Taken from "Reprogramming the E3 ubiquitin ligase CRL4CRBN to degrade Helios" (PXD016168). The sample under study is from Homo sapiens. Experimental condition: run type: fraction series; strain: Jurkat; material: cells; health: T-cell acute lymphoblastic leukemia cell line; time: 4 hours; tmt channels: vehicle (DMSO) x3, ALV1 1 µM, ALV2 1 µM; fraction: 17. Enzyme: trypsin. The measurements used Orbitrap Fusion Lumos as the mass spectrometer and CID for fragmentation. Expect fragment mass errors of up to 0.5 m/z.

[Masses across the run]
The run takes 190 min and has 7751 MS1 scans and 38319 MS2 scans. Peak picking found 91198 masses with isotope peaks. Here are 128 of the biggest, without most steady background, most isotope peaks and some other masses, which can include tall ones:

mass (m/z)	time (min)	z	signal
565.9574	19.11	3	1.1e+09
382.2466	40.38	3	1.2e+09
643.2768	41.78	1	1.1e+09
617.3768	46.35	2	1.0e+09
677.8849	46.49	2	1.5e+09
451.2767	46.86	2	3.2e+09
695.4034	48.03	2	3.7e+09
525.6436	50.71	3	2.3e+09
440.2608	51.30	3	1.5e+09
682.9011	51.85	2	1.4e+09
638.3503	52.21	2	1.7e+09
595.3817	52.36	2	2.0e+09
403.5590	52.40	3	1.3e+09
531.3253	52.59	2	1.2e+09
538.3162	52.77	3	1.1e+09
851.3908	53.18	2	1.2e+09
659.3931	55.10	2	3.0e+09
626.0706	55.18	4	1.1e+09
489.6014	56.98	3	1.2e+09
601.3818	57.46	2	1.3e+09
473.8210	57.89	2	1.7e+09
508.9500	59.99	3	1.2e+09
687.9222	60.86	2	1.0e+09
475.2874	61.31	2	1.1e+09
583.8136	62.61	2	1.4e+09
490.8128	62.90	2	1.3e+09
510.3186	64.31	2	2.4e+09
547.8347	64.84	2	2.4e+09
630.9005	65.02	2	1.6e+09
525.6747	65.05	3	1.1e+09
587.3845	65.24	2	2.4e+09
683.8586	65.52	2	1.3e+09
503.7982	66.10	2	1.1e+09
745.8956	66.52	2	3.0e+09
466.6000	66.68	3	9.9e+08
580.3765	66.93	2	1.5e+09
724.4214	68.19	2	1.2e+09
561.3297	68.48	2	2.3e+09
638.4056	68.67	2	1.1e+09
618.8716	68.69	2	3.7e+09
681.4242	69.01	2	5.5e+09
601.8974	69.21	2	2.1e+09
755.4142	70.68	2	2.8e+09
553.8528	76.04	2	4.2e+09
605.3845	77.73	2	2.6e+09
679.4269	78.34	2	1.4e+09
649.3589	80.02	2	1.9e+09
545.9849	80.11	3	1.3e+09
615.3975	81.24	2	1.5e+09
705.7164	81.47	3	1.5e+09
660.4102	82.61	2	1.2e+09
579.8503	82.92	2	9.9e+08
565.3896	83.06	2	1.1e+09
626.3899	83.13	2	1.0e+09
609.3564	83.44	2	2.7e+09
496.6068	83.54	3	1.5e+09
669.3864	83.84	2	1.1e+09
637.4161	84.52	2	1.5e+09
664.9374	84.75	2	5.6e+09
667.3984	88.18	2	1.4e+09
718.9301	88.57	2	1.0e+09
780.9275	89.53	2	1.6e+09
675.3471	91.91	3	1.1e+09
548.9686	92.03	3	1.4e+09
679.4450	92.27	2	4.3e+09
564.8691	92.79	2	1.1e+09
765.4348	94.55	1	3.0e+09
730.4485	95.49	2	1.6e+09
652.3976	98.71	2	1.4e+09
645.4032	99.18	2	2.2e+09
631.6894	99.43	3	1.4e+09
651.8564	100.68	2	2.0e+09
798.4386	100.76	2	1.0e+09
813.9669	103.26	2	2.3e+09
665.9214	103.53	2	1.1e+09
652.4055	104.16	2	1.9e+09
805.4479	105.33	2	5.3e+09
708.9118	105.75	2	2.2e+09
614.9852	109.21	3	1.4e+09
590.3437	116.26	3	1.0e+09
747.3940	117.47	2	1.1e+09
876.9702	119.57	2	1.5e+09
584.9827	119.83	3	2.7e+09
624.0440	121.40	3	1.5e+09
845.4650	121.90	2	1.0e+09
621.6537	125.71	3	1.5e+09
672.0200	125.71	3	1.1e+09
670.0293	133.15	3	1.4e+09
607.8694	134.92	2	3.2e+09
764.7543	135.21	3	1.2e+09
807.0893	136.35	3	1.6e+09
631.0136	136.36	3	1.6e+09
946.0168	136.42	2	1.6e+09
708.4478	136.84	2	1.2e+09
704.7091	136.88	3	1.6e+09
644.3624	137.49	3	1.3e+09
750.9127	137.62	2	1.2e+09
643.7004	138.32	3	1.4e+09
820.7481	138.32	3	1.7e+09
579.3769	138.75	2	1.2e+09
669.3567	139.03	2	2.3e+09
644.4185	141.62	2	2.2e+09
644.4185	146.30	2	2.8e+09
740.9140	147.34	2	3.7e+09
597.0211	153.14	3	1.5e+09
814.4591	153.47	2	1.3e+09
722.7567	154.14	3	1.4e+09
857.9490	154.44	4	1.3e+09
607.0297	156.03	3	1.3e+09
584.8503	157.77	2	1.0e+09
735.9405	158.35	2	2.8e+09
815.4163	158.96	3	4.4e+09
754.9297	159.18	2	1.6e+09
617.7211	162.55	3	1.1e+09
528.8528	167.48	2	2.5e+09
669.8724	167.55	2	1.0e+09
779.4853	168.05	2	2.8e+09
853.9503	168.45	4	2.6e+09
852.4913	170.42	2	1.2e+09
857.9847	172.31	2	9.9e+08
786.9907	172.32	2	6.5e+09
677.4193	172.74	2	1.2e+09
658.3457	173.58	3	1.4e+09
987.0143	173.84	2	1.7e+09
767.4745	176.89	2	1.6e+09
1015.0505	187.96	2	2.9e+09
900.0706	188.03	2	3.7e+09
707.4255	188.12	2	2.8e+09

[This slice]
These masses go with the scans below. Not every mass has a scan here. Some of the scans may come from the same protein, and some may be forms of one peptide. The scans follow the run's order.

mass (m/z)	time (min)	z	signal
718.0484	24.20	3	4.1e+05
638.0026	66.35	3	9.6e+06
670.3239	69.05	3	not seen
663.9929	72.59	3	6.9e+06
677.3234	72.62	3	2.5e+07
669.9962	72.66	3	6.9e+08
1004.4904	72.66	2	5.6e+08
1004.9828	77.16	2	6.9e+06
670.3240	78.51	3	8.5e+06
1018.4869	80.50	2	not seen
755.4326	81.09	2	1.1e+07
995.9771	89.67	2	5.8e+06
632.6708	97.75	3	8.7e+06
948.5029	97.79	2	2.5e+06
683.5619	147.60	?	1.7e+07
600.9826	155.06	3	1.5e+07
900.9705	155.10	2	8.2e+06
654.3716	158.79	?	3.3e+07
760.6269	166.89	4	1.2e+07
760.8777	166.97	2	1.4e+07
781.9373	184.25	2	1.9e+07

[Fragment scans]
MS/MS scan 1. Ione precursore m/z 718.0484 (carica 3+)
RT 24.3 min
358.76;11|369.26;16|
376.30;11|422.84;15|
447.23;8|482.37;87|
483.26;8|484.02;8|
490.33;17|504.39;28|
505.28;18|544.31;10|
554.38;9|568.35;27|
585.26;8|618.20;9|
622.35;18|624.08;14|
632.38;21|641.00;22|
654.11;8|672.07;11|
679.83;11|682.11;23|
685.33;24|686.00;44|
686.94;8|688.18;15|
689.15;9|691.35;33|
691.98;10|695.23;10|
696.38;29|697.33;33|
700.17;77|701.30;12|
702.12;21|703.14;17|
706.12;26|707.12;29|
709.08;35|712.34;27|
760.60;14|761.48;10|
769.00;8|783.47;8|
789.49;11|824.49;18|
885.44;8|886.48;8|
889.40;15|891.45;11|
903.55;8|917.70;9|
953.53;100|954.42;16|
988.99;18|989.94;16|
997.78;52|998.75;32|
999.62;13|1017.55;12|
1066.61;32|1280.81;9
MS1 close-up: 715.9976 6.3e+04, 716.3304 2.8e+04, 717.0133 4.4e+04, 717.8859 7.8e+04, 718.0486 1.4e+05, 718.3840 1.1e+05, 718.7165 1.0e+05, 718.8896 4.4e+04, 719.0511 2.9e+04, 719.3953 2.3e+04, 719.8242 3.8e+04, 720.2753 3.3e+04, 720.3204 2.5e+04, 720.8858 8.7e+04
Candidates:
  (+229.16)-K(+229.16)EQYQQQQQWGSR (99%)
Identified fragments: b(2)++ 358.76, b(3)++ 422.84, b(4)++ 504.39, b(5)++ 568.35, b(6)++ 632.38, b(7)++ 696.38, parent-H2O+++ 712.34, b(8)++ 760.60, y(12)++ 783.47, b(9)++ 824.49, y(7) 889.40, b(10)++ 917.70, y(8) 1017.55

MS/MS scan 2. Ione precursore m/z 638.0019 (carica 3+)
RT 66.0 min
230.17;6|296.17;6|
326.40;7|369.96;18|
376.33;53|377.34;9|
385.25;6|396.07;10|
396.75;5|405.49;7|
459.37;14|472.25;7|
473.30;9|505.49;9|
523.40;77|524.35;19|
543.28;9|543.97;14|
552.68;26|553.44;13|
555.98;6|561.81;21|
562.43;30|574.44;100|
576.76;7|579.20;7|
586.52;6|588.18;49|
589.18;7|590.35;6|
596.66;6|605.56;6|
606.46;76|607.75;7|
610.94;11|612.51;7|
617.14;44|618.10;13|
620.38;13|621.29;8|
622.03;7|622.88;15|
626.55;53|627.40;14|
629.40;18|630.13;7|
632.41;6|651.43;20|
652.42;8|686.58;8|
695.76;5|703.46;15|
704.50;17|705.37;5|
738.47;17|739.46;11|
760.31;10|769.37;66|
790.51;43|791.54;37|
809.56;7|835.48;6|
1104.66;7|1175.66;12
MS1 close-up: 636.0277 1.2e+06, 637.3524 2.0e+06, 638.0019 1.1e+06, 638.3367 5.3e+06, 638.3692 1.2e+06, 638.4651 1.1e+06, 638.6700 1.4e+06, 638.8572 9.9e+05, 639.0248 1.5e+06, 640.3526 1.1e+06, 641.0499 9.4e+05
Candidates:
  (+229.16)-SLC(+57.02)LSPSEASQM(+15.99)K(+229.16) (99%)
Identified fragments: y(3)++ 326.40, y(4)++ 369.96, y(1) 376.33, y(1) isotope 377.34, y(5)++ 405.49, y(2) 523.40, y(2) isotope 524.35, b(8)-H2O++ 543.28, y(8)++ 561.81, b(9)++ 588.18, y(9)++ 605.56, y(3) 651.43, y(3) isotope 652.42, b(11)-H2O++ 686.58, b(4) 703.46, y(4) 738.47, b(5) 790.51, y(5) 809.56, y(8)-H2O 1104.66

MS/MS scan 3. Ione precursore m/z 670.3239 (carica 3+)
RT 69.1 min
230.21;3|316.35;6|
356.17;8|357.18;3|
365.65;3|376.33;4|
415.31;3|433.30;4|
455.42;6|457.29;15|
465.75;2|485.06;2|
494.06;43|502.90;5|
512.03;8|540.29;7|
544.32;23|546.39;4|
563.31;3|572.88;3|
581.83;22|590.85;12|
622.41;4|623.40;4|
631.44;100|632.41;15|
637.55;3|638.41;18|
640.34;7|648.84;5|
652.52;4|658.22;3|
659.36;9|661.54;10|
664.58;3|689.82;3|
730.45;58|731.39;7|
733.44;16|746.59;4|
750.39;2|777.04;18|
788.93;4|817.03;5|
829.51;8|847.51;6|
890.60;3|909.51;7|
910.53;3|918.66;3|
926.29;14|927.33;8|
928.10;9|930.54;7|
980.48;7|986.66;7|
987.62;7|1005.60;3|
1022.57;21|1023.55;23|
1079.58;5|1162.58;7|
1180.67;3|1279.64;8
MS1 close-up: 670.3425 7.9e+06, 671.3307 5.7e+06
Candidates:
  (+229.16)-NQYDN(+0.98)DVTVWSPQGR (80%)
  (+229.16)-N(+0.98)QYDNDVTVWSPQGR (15%)
Positional isomers that this scan does not fully resolve.
Identified fragments (first sequence): a(1) 316.35, y(7)++ 415.31, y(4) 457.29, y(8)++ 465.75, b(7)++ 540.29, y(5) 544.32, y(10)++ 572.88, b(8)-H2O++ 581.83, b(8)++ 590.85, b(9)-H2O++ 631.44, b(9)++ 640.34, y(6) 730.45, y(6) isotope 731.39, b(10)++ or b(4)-NH3 733.44, b(4) 750.39, b(11)++ 777.04, y(7) 829.51, b(5)-H2O 847.51, y(8) 930.54, b(6) 980.48, b(7) 1079.58, b(8)-H2O 1162.58, b(8) 1180.67, b(9) 1279.64

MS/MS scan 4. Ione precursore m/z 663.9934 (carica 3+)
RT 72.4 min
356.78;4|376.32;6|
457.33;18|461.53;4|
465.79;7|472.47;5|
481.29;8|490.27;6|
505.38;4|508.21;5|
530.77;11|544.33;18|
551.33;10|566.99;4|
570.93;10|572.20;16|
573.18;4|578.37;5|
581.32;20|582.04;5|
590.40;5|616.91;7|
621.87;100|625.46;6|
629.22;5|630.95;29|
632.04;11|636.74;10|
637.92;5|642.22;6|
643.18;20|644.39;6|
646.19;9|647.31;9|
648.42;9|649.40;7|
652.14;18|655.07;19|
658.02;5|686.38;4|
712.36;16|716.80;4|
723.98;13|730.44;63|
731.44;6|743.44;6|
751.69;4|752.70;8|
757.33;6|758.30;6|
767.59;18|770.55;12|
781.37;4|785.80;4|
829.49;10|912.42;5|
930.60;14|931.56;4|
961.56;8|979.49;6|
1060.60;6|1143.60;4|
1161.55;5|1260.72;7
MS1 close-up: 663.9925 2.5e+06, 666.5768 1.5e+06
Candidates:
  (+229.16)-NQYD(-18.01)NDVTVWSPQGR (45%)
  (+229.16)-NQYDND(-18.01)VTVWSPQGR (40%)
  another sequence or form (15%)
Positional isomers that this scan does not fully resolve.
Identified fragments (first sequence): y(4) 457.33, y(8)++ 465.79, b(2) 472.47, b(7)++ 530.77, y(5) 544.33, b(8)++ 581.32, b(9)-H2O++ 621.87, b(9)++ 630.95, y(6)-H2O 712.36, b(10)++ 723.98, y(6) 730.44, y(6) isotope 731.44, b(11)++ 767.59, y(7) 829.49, y(8) 930.60, y(8) isotope 931.56, b(6) 961.56, b(7) 1060.60, b(8)-H2O 1143.60, b(8) 1161.55, b(9) 1260.72

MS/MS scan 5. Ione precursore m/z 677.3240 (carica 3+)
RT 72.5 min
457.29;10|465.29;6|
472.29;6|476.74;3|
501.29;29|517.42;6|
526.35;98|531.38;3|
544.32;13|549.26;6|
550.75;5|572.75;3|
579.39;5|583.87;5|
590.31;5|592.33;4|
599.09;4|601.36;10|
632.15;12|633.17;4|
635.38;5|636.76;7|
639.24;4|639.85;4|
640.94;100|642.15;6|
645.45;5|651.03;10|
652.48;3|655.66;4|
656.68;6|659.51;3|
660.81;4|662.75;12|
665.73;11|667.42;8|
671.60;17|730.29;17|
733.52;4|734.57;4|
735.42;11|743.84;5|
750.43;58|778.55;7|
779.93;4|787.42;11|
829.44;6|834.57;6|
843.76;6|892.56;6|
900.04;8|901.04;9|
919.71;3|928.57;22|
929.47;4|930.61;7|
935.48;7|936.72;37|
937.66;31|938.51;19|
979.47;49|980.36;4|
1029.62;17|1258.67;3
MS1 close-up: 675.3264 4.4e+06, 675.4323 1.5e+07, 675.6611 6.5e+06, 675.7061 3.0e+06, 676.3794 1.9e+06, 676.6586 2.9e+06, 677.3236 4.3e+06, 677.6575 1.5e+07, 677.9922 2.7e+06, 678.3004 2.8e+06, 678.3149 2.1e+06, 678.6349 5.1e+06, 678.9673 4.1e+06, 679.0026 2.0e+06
Candidates:
  (+229.16)-NQYDNDVTVWSPQGR with a sodium ion in place of a proton (+21.982 Da) (unlocalised) (90%)
Identified fragments: y(4) 457.29, b(2) 472.29, b(6)++ 501.29, y(5)-H2O 526.35, y(5) 544.32, b(8)++ 601.36, b(3) 635.38, b(9)++ 651.03, parent-H2O+++ 671.60, y(6) 730.29, y(13)++ 779.93, b(11)++ 787.42, y(7) 829.44, b(13)++ 900.04, b(14)++ 928.57, y(8) 930.61, y(9) 1029.62, y(11) 1258.67

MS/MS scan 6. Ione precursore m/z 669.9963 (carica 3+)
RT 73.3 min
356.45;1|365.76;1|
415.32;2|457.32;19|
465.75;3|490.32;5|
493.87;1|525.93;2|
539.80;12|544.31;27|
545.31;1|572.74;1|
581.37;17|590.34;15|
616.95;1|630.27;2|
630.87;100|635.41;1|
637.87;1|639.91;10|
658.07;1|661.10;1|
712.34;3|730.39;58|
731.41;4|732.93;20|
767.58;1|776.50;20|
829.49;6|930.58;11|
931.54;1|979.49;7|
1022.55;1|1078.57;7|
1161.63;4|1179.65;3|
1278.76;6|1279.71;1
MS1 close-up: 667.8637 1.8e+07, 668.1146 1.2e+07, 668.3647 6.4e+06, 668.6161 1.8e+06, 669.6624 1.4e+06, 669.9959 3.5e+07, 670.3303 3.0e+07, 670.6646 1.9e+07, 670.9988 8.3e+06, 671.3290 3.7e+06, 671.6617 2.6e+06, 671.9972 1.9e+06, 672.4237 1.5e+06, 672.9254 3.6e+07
Against scan 5, this peptide measures about 21.98 Da lighter. Recurring here: scan 5's b(3), y(4), y(5), y(6), y(7) and y(8). Shifted by that mass, divided by the ion's charge: scan 5's b(6)++ to 490.32, b(8)++ to 590.34, b(9)++ to 639.91, b(11)++ to 776.50.
Candidates:
  (+229.16)-NQYDNDVTVWSPQGR (99%)
Identified fragments: y(7)++ 415.32, y(4) 457.32, y(8)++ 465.75, b(6)++ 490.32, b(7)++ 539.80, y(5) 544.31, y(5) isotope 545.31, b(8)-H2O++ 581.37, b(8)++ 590.34, b(9)-H2O++ 630.87, b(3) 635.41, b(9)++ 639.91, y(6)-H2O 712.34, y(6) 730.39, y(6) isotope 731.41, b(10)++ 732.93, b(11)++ 776.50, y(7) 829.49, y(8) 930.58, y(8) isotope 931.54, b(6) 979.49, b(7) 1078.57, b(8)-H2O 1161.63, b(8) 1179.65, b(9) 1278.76, b(9) isotope 1279.71

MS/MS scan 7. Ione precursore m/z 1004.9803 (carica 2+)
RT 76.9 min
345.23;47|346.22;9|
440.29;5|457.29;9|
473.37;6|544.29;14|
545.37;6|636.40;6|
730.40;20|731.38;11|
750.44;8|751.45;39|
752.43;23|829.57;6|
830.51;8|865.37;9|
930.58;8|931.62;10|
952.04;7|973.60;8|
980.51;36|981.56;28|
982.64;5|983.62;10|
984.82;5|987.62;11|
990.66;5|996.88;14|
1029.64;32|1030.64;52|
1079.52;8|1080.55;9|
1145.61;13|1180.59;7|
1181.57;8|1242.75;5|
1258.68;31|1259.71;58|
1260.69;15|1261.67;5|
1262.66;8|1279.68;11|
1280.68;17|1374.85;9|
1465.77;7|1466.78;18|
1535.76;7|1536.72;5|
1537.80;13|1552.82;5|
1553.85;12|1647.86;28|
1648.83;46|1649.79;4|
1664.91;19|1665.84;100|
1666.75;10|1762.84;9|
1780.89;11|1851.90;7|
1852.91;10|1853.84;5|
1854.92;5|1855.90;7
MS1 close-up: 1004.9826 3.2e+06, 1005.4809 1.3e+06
Relative to scan 6, the neutral mass is about 0.98 Da heavier. Recurring here: scan 6's y(4), y(5), y(6), y(7) and y(8).
Candidates:
  (+229.16)-N(+0.98)QYDNDVTVWSPQGR (95%)
Identified fragments: b(1) 345.23, y(4)-NH3 440.29, y(4) 457.29, b(2) 473.37, y(5) 544.29, y(5) isotope 545.37, b(3) 636.40, y(6) 730.40, y(6) isotope 731.38, b(4) 751.45, b(4) isotope 752.43, y(7) 829.57, b(5) 865.37, y(8) 930.58, b(6) 980.51, b(6) isotope 981.56, parent-NH3++ 996.88, y(9) 1029.64, b(7) 1079.52, b(8) 1180.59, y(11) 1258.68, b(9)-NH3 1262.66, b(9) 1279.68, b(10) 1465.77, b(11)-NH3 1535.76, b(11) 1552.82, y(14)-NH3 1647.86, y(14) 1664.91

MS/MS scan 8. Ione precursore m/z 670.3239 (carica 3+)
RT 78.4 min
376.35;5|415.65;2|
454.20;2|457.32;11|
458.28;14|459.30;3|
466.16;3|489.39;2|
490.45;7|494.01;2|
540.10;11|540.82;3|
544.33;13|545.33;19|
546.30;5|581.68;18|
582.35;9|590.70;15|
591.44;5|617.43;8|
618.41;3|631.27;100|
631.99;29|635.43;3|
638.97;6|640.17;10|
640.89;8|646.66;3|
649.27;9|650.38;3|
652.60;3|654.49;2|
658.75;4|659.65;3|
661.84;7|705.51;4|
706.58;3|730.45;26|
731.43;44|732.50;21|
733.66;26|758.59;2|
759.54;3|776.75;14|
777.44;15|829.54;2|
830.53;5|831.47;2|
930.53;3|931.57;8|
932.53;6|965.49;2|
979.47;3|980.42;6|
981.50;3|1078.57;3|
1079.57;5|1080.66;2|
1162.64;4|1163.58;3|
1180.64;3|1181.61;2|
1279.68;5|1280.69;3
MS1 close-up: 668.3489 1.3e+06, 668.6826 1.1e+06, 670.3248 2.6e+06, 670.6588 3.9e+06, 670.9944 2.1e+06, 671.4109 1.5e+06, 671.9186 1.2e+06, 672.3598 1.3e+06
The same neutral mass as scan 7, in a different charge state, but 2 min later. A modification may sit on another residue here, which would move the fragments between the two sites. Shared peaks include scan 7's b(7), b(8), b(9), y(4), y(5), y(6), y(7) and y(8).
Candidates:
  (+229.16)-NQYDN(+0.98)DVTVWSPQGR (65%)
  (+229.16)-N(+0.98)QYDNDVTVWSPQGR (15%)
  (+229.16)-NQ(+0.98)YDNDVTVWSPQGR (10%)
Positional isomers that this scan does not fully resolve.
Identified fragments (first sequence): y(4) 457.32, b(7)++ 540.10, y(5) 544.33, b(8)-H2O++ 581.68, b(8)++ 590.70, b(3)-H2O 617.43, b(9)-H2O++ 631.27, b(3) 635.43, b(9)++ 640.17, y(6) 730.45, b(10)++ 733.66, b(11)++ 776.75, y(7) 829.54, y(8) 930.53, b(6) 980.42, b(6) isotope 981.50, b(7) 1079.57, b(7) isotope 1080.66, b(8) 1180.64, b(8) isotope 1181.61, b(9) 1279.68, b(9) isotope 1280.69

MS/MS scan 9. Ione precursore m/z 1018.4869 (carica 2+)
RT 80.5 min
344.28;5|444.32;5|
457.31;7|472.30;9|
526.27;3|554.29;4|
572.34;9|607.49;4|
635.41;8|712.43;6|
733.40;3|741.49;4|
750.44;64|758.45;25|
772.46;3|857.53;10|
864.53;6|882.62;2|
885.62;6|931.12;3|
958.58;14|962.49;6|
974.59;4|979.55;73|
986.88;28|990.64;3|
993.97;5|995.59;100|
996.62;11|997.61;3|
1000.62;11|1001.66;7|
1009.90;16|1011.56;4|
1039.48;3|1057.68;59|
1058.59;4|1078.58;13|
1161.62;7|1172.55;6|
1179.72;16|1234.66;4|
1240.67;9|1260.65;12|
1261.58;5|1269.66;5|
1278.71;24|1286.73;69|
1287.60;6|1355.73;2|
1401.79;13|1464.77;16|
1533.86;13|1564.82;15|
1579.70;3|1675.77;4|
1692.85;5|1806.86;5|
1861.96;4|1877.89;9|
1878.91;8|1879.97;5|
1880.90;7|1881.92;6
Compared with scan 6, the neutral mass is about 27.99 Da heavier. The peaks in common include that scan's b(3), b(6), b(7), b(8), b(9) and y(4). Moved by the same mass: scan 6's y(5) to 572.34, y(6) to 758.45, y(7) to 857.53, y(8) to 958.58.
Candidates:
  (+229.16)-NQYDNDVTVWS(+27.99)PQGR (90%)
Identified fragments: b(1) 344.28, a(2) 444.32, y(4) 457.31, b(2) 472.30, y(5)-H2O 554.29, y(5) 572.34, a(3) 607.49, b(3) 635.41, b(4)-NH3 733.40, y(6)-NH3 741.49, b(4) 750.44, y(6) 758.45, y(7) 857.53, b(5) 864.53, y(8) 958.58, b(6)-NH3 962.49, b(6) 979.55, parent-H2O++ 1009.90, y(9) 1057.68, y(9) isotope 1058.59, b(7) 1078.58, b(8)-H2O 1161.62, y(10) 1172.55, b(8) 1179.72, b(9)-H2O 1260.65, b(9)-H2O isotope 1261.58, y(11)-NH3 1269.66, b(9) 1278.71, y(11) 1286.73, y(11) isotope 1287.60, y(12) 1401.79, b(10) 1464.77, y(13) 1564.82, b(11) 1579.70, y(14)-NH3 1675.77, y(14) 1692.85, b(14) 1861.96

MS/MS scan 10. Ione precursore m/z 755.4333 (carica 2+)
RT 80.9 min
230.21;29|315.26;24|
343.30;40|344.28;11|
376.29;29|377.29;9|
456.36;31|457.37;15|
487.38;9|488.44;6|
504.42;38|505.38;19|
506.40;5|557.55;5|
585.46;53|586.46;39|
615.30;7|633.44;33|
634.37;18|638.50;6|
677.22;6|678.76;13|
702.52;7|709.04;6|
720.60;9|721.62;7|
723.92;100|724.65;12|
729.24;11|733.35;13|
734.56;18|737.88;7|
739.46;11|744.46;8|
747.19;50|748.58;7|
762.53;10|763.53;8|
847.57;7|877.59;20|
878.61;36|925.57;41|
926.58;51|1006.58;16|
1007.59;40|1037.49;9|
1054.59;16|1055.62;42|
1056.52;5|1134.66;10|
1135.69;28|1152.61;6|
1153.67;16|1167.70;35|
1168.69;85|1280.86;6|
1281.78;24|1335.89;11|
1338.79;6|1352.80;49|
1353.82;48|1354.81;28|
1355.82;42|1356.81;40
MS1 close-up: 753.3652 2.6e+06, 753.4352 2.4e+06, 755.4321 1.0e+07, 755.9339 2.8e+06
Candidates:
  (+229.16)-ILEYEEQK(+229.16) (99%)
Identified fragments: a(1) 315.26, b(1) 343.30, y(1) 376.29, y(1) isotope 377.29, b(2) 456.36, y(2)-NH3 487.38, y(2) 504.42, a(3) 557.55, b(3) 585.46, y(3)-H2O 615.30, y(3) 633.44, y(3) isotope 634.37, y(4)-H2O 744.46, b(4) 748.58, y(4) 762.53, b(5) 877.59, y(5) 925.57, b(6) 1006.58, y(6)-NH3 1037.49, y(6) 1054.59, b(7) 1134.66, y(7) 1167.70

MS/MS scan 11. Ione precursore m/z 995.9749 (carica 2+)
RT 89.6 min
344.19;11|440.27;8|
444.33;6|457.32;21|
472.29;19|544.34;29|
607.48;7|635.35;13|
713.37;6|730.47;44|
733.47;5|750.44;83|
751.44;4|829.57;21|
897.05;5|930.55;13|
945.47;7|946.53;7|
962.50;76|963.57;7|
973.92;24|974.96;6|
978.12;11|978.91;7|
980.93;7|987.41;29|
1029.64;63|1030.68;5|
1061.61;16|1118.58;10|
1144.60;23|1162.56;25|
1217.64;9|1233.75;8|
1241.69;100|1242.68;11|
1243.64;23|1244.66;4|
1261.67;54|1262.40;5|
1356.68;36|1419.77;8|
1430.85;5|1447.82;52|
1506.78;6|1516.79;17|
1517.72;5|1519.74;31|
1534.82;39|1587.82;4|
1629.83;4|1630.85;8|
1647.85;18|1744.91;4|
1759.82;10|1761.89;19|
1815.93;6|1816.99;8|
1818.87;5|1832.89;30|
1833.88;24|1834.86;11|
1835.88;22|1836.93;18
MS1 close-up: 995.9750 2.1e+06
Relative to scan 6, this peptide measures about 17.03 Da lighter. Shared peaks include scan 6's b(3), y(4), y(5), y(6), y(7) and y(8). Moved by the same mass: scan 6's b(6) to 962.50, b(7) to 1061.61, b(8) to 1162.56, b(9) to 1261.67.
Candidates:
  (+229.16)-NQYDN(-17.03)DVTVWSPQGR (75%)
  another sequence or form (25%)
Identified fragments: b(1) 344.19, y(4)-NH3 440.27, a(2) 444.33, y(4) 457.32, b(2) 472.29, y(5) 544.34, a(3) 607.48, b(3) 635.35, y(6)-NH3 713.37, y(6) 730.47, b(4)-NH3 733.47, b(4) 750.44, y(7) 829.57, y(8) 930.55, b(6)-NH3 945.47, b(6) 962.50, b(6) isotope 963.57, y(9) 1029.64, y(9) isotope 1030.68, b(7) 1061.61, y(10) or b(8)-H2O 1144.60, b(8) 1162.56, y(11) 1241.69, y(11) isotope 1242.68, b(9)-H2O 1243.64, b(9) 1261.67, y(12) 1356.68, a(10) 1419.77, b(10)-NH3 1430.85, b(10) 1447.82, a(11) 1506.78, b(11)-H2O 1516.79, y(13) 1519.74, b(11) 1534.82, y(14)-H2O 1629.83, y(14)-NH3 1630.85, y(14) 1647.85, b(13) 1759.82, b(14) 1816.99

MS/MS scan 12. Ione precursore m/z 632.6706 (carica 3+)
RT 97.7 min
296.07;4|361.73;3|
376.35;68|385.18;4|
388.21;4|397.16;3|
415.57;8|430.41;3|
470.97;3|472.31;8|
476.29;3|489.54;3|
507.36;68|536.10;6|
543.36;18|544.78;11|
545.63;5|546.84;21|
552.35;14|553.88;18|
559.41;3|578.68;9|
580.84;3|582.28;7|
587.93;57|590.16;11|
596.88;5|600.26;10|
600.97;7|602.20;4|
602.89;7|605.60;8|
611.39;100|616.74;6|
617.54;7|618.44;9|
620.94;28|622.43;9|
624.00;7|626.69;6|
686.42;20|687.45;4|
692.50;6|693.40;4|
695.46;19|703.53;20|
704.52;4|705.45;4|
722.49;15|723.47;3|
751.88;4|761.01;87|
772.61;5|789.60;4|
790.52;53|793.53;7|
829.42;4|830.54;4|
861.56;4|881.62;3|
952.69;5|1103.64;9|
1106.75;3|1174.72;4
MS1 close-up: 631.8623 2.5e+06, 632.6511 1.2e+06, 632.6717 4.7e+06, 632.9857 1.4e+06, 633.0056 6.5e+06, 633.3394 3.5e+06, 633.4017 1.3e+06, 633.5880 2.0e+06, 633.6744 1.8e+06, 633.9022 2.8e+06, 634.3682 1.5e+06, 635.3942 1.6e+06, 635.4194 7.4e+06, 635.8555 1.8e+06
Against scan 2, this peptide measures about 15.99 Da lighter. Shared peaks include that scan's b(4), b(9)++ and y(1). Moved by the same mass, divided by the ion's charge: scan 2's y(2) to 507.36, y(4) to 722.49, y(5) to 793.53, y(8)++ to 553.88.
Candidates:
  (+229.16)-SLC(+57.02)LSPSEASQMK(+229.16) (99%)
Identified fragments: y(1) 376.35, b(2) 430.41, y(2) 507.36, b(8)-H2O++ 543.36, y(8)-H2O++ 544.78, b(8)++ 552.35, y(8)++ 553.88, b(9)++ 587.93, y(3)-NH3 618.44, b(10)-H2O++ 622.43, b(11)-H2O++ or b(4)-NH3 686.42, b(11)++ 695.46, b(4) 703.53, y(4) 722.49, y(4) isotope 723.47, b(12)++ 761.01, b(5) or y(12)++ 790.52, y(5) 793.53, b(8) 1103.64, y(8) 1106.75, b(9) 1174.72

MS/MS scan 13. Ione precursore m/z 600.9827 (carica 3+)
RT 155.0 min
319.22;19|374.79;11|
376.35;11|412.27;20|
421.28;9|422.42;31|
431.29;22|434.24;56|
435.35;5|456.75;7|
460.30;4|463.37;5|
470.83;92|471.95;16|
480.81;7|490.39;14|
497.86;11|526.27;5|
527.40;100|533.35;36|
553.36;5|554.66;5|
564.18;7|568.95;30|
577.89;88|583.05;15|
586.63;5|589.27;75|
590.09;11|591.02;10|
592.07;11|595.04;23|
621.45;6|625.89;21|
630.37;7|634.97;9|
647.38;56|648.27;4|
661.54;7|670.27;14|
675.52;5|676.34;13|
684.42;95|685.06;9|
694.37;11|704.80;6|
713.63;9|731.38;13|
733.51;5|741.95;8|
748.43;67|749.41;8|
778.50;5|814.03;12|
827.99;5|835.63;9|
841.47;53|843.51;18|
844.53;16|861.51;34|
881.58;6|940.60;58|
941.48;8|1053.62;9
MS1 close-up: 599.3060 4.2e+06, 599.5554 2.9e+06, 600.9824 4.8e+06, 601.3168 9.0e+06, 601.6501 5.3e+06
Candidates:
  (+229.16)-ETFSFVLTNVDGSR (99%)
Identified fragments: y(3) 319.22, y(7)++ 374.79, y(8)++ 431.29, y(4) 434.24, y(4) isotope 435.35, b(2) 460.30, y(9)++ 480.81, b(7)++ 527.40, y(5) 533.35, b(8)-H2O++ 568.95, b(8)++ 577.89, parent-H2O+++ 595.04, b(9)-H2O++ 625.89, y(6)-NH3 630.37, b(9)++ 634.97, y(6) 647.38, y(6) isotope 648.27, b(10)-H2O++ 675.52, b(10)++ 684.42, b(4) 694.37, y(7)-NH3 731.38, b(11)++ 741.95, y(7) 748.43, y(7) isotope 749.41, b(13)++ 814.03, b(5) 841.47, y(8)-H2O 843.51, y(8) 861.51, b(6) 940.60, b(6) isotope 941.48, b(7) 1053.62

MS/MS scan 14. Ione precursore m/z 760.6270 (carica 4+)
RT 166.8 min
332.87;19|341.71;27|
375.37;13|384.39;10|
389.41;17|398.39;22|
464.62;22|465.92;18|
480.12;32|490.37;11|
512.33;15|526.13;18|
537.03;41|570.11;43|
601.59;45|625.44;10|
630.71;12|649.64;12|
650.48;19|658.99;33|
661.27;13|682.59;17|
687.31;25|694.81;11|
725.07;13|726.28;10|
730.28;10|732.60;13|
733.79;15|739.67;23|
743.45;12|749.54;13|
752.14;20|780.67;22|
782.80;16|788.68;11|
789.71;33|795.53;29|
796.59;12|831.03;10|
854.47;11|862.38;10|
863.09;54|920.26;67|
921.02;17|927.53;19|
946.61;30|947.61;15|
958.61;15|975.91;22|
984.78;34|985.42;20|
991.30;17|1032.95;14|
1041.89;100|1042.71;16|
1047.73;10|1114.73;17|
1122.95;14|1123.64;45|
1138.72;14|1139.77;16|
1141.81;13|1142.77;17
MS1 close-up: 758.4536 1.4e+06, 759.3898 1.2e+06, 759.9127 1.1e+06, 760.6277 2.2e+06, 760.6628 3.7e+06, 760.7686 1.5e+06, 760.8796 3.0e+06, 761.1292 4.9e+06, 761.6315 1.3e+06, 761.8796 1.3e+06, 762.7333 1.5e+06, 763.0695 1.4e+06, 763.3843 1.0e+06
Candidates:
  (+229.16)-LHDSLYNEDC(+57.02)TFQQLGTYIHSIR (99%)
Identified fragments: b(4)++ 341.71, y(3) 375.37, b(5)++ 398.39, b(6)++ or b(2) 480.12, y(4) 512.33, b(7)++ 537.03, b(8)++ 601.59, y(5) 625.44, b(4) 682.59, y(13)++ 782.80, y(6) 788.68, b(11)++ 789.71, b(5) 795.53, b(5) isotope 796.59, y(15)++ 920.26, y(8) 946.61, y(8) isotope 947.61, b(6) 958.61, y(16)++ 984.78, b(14)++ 991.30, y(17)++ 1041.89, b(15)++ 1047.73, y(18)++ 1122.95

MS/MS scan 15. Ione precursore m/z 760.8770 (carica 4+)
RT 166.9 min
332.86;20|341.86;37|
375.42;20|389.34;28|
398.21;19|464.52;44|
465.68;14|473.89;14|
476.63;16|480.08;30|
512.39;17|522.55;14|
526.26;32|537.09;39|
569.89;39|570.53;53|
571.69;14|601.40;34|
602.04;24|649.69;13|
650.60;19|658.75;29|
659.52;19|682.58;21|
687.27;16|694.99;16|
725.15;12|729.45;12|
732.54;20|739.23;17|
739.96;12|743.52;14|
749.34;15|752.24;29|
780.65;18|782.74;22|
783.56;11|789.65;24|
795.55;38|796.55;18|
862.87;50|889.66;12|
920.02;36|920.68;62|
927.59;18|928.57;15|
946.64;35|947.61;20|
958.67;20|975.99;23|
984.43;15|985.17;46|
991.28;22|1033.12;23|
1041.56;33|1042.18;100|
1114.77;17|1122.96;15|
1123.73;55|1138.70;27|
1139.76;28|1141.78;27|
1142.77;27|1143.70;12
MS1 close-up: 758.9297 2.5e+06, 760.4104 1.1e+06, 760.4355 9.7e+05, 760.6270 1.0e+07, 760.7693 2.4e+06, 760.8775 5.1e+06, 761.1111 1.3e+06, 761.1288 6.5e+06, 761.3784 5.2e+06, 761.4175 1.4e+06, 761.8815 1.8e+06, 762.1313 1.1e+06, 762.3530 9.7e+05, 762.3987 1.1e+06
Candidates:
  (+229.16)-LHDSLYNEDC(+57.02)TFQQLGTYIHSIR isolated at M+1 (85%)
  (+229.16)-LHDSLYN(+0.98)EDC(+57.02)TFQQLGTYIHSIR (10%)
Deamidation and a 13C precursor both add about 1 Da.
Identified fragments (first sequence): b(4)++ 341.86, y(3) 375.42, y(8)++ 473.89, b(6)++ 480.08, y(4) 512.39, b(7)++ 537.09, b(8)++ 601.40, y(11)++ or b(9)++ 658.75, b(4) 682.58, y(17)+++ 694.99, y(18)+++ 749.34, y(13)++ 782.74, b(11)++ 789.65, b(5) 795.55, b(5) isotope 796.55, b(12)++ or y(14)++ 862.87, y(7) 889.66, y(15)++ 920.02, y(8) 946.64, y(8) isotope 947.61, b(6) 958.67, y(16)++ 984.43, b(14)++ 991.28, y(17)++ 1041.56, y(18)++ 1122.96

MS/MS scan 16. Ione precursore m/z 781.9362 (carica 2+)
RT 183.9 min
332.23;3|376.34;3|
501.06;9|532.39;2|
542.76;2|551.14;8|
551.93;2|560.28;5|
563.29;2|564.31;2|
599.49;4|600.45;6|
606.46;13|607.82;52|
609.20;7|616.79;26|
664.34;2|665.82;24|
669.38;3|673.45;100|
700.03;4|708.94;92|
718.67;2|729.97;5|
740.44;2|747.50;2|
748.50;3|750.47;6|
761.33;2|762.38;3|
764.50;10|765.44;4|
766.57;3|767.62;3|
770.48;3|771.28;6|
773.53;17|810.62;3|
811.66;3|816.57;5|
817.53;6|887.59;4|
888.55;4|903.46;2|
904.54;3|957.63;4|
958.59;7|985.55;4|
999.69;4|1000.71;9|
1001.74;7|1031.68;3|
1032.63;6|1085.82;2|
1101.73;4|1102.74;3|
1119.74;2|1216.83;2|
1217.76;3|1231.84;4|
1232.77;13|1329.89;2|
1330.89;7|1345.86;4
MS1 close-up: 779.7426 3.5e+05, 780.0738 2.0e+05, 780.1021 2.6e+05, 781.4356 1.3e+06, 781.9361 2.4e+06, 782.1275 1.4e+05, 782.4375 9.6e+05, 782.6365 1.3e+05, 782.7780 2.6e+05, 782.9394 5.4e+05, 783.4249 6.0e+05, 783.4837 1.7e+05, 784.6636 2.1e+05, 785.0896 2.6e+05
Candidates:
  (+229.16)-TFQPLSQSLLAE (90%)
Identified fragments: y(3) 332.23, y(5) 532.39, b(3) 606.46, y(7) 747.50, b(5) 816.57, b(6) 903.46, y(9) 957.63, b(7) 1031.68, y(10) 1085.82, b(8)-NH3 1101.73, b(8)-NH3 isotope 1102.74, b(9) 1231.84, y(11) 1232.77

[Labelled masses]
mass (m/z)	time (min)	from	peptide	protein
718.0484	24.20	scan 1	(+229.16)-K(+229.16)EQYQQQQQWGSR	HNRNPD
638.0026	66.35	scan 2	(+229.16)-SLC(+57.02)LSPSEASQM(+15.99)K(+229.16)	ANAPC1
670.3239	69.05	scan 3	(+229.16)-NQYDN(+0.98)DVTVWSPQGR (site uncertain)	PSMA1
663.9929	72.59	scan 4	(+229.16)-NQYD(-18.01)NDVTVWSPQGR (site uncertain)	PSMA1
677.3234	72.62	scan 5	(+229.16)-NQYDNDVTVWSPQGR + a sodium ion in place of a proton (+21.982 Da) (site open)	PSMA1
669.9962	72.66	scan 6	(+229.16)-NQYDNDVTVWSPQGR	PSMA1
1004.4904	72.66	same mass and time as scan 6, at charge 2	(+229.16)-NQYDNDVTVWSPQGR	PSMA1
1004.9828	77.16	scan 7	(+229.16)-N(+0.98)QYDNDVTVWSPQGR	PSMA1
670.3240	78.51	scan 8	(+229.16)-NQYDN(+0.98)DVTVWSPQGR (site uncertain)	PSMA1
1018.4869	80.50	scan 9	(+229.16)-NQYDNDVTVWS(+27.99)PQGR	PSMA1
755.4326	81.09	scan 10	(+229.16)-ILEYEEQK(+229.16)	DENND2D
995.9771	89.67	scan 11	(+229.16)-NQYDN(-17.03)DVTVWSPQGR (uncertain)	PSMA1, if the peptide is right
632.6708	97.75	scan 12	(+229.16)-SLC(+57.02)LSPSEASQMK(+229.16)	ANAPC1
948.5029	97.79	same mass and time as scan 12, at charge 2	(+229.16)-SLC(+57.02)LSPSEASQMK(+229.16)	ANAPC1
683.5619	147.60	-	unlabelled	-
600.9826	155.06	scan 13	(+229.16)-ETFSFVLTNVDGSR	DENND2D
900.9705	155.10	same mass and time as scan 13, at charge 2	(+229.16)-ETFSFVLTNVDGSR	DENND2D
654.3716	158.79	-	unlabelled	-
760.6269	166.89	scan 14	(+229.16)-LHDSLYNEDC(+57.02)TFQQLGTYIHSIR	ANAPC1
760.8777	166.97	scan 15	(+229.16)-LHDSLYNEDC(+57.02)TFQQLGTYIHSIR isolated at M+1	ANAPC1
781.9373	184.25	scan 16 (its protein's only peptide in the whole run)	(+229.16)-TFQPLSQSLLAE	PTCD2 (rests on one peptide)

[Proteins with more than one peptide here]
- Scans 2, 12, 14 and 15: 2 peptides of Anaphase-promoting complex subunit 1 (ANAPC1, Q9H1A4). These scans cover residues 566-588 and 727-739 of its 1944 residues.
- Scans 10 and 13: 2 peptides of DENN domain-containing protein 2D (DENND2D, Q9H6A0). These scans cover residues 120-133 and 453-460 of its 471 residues.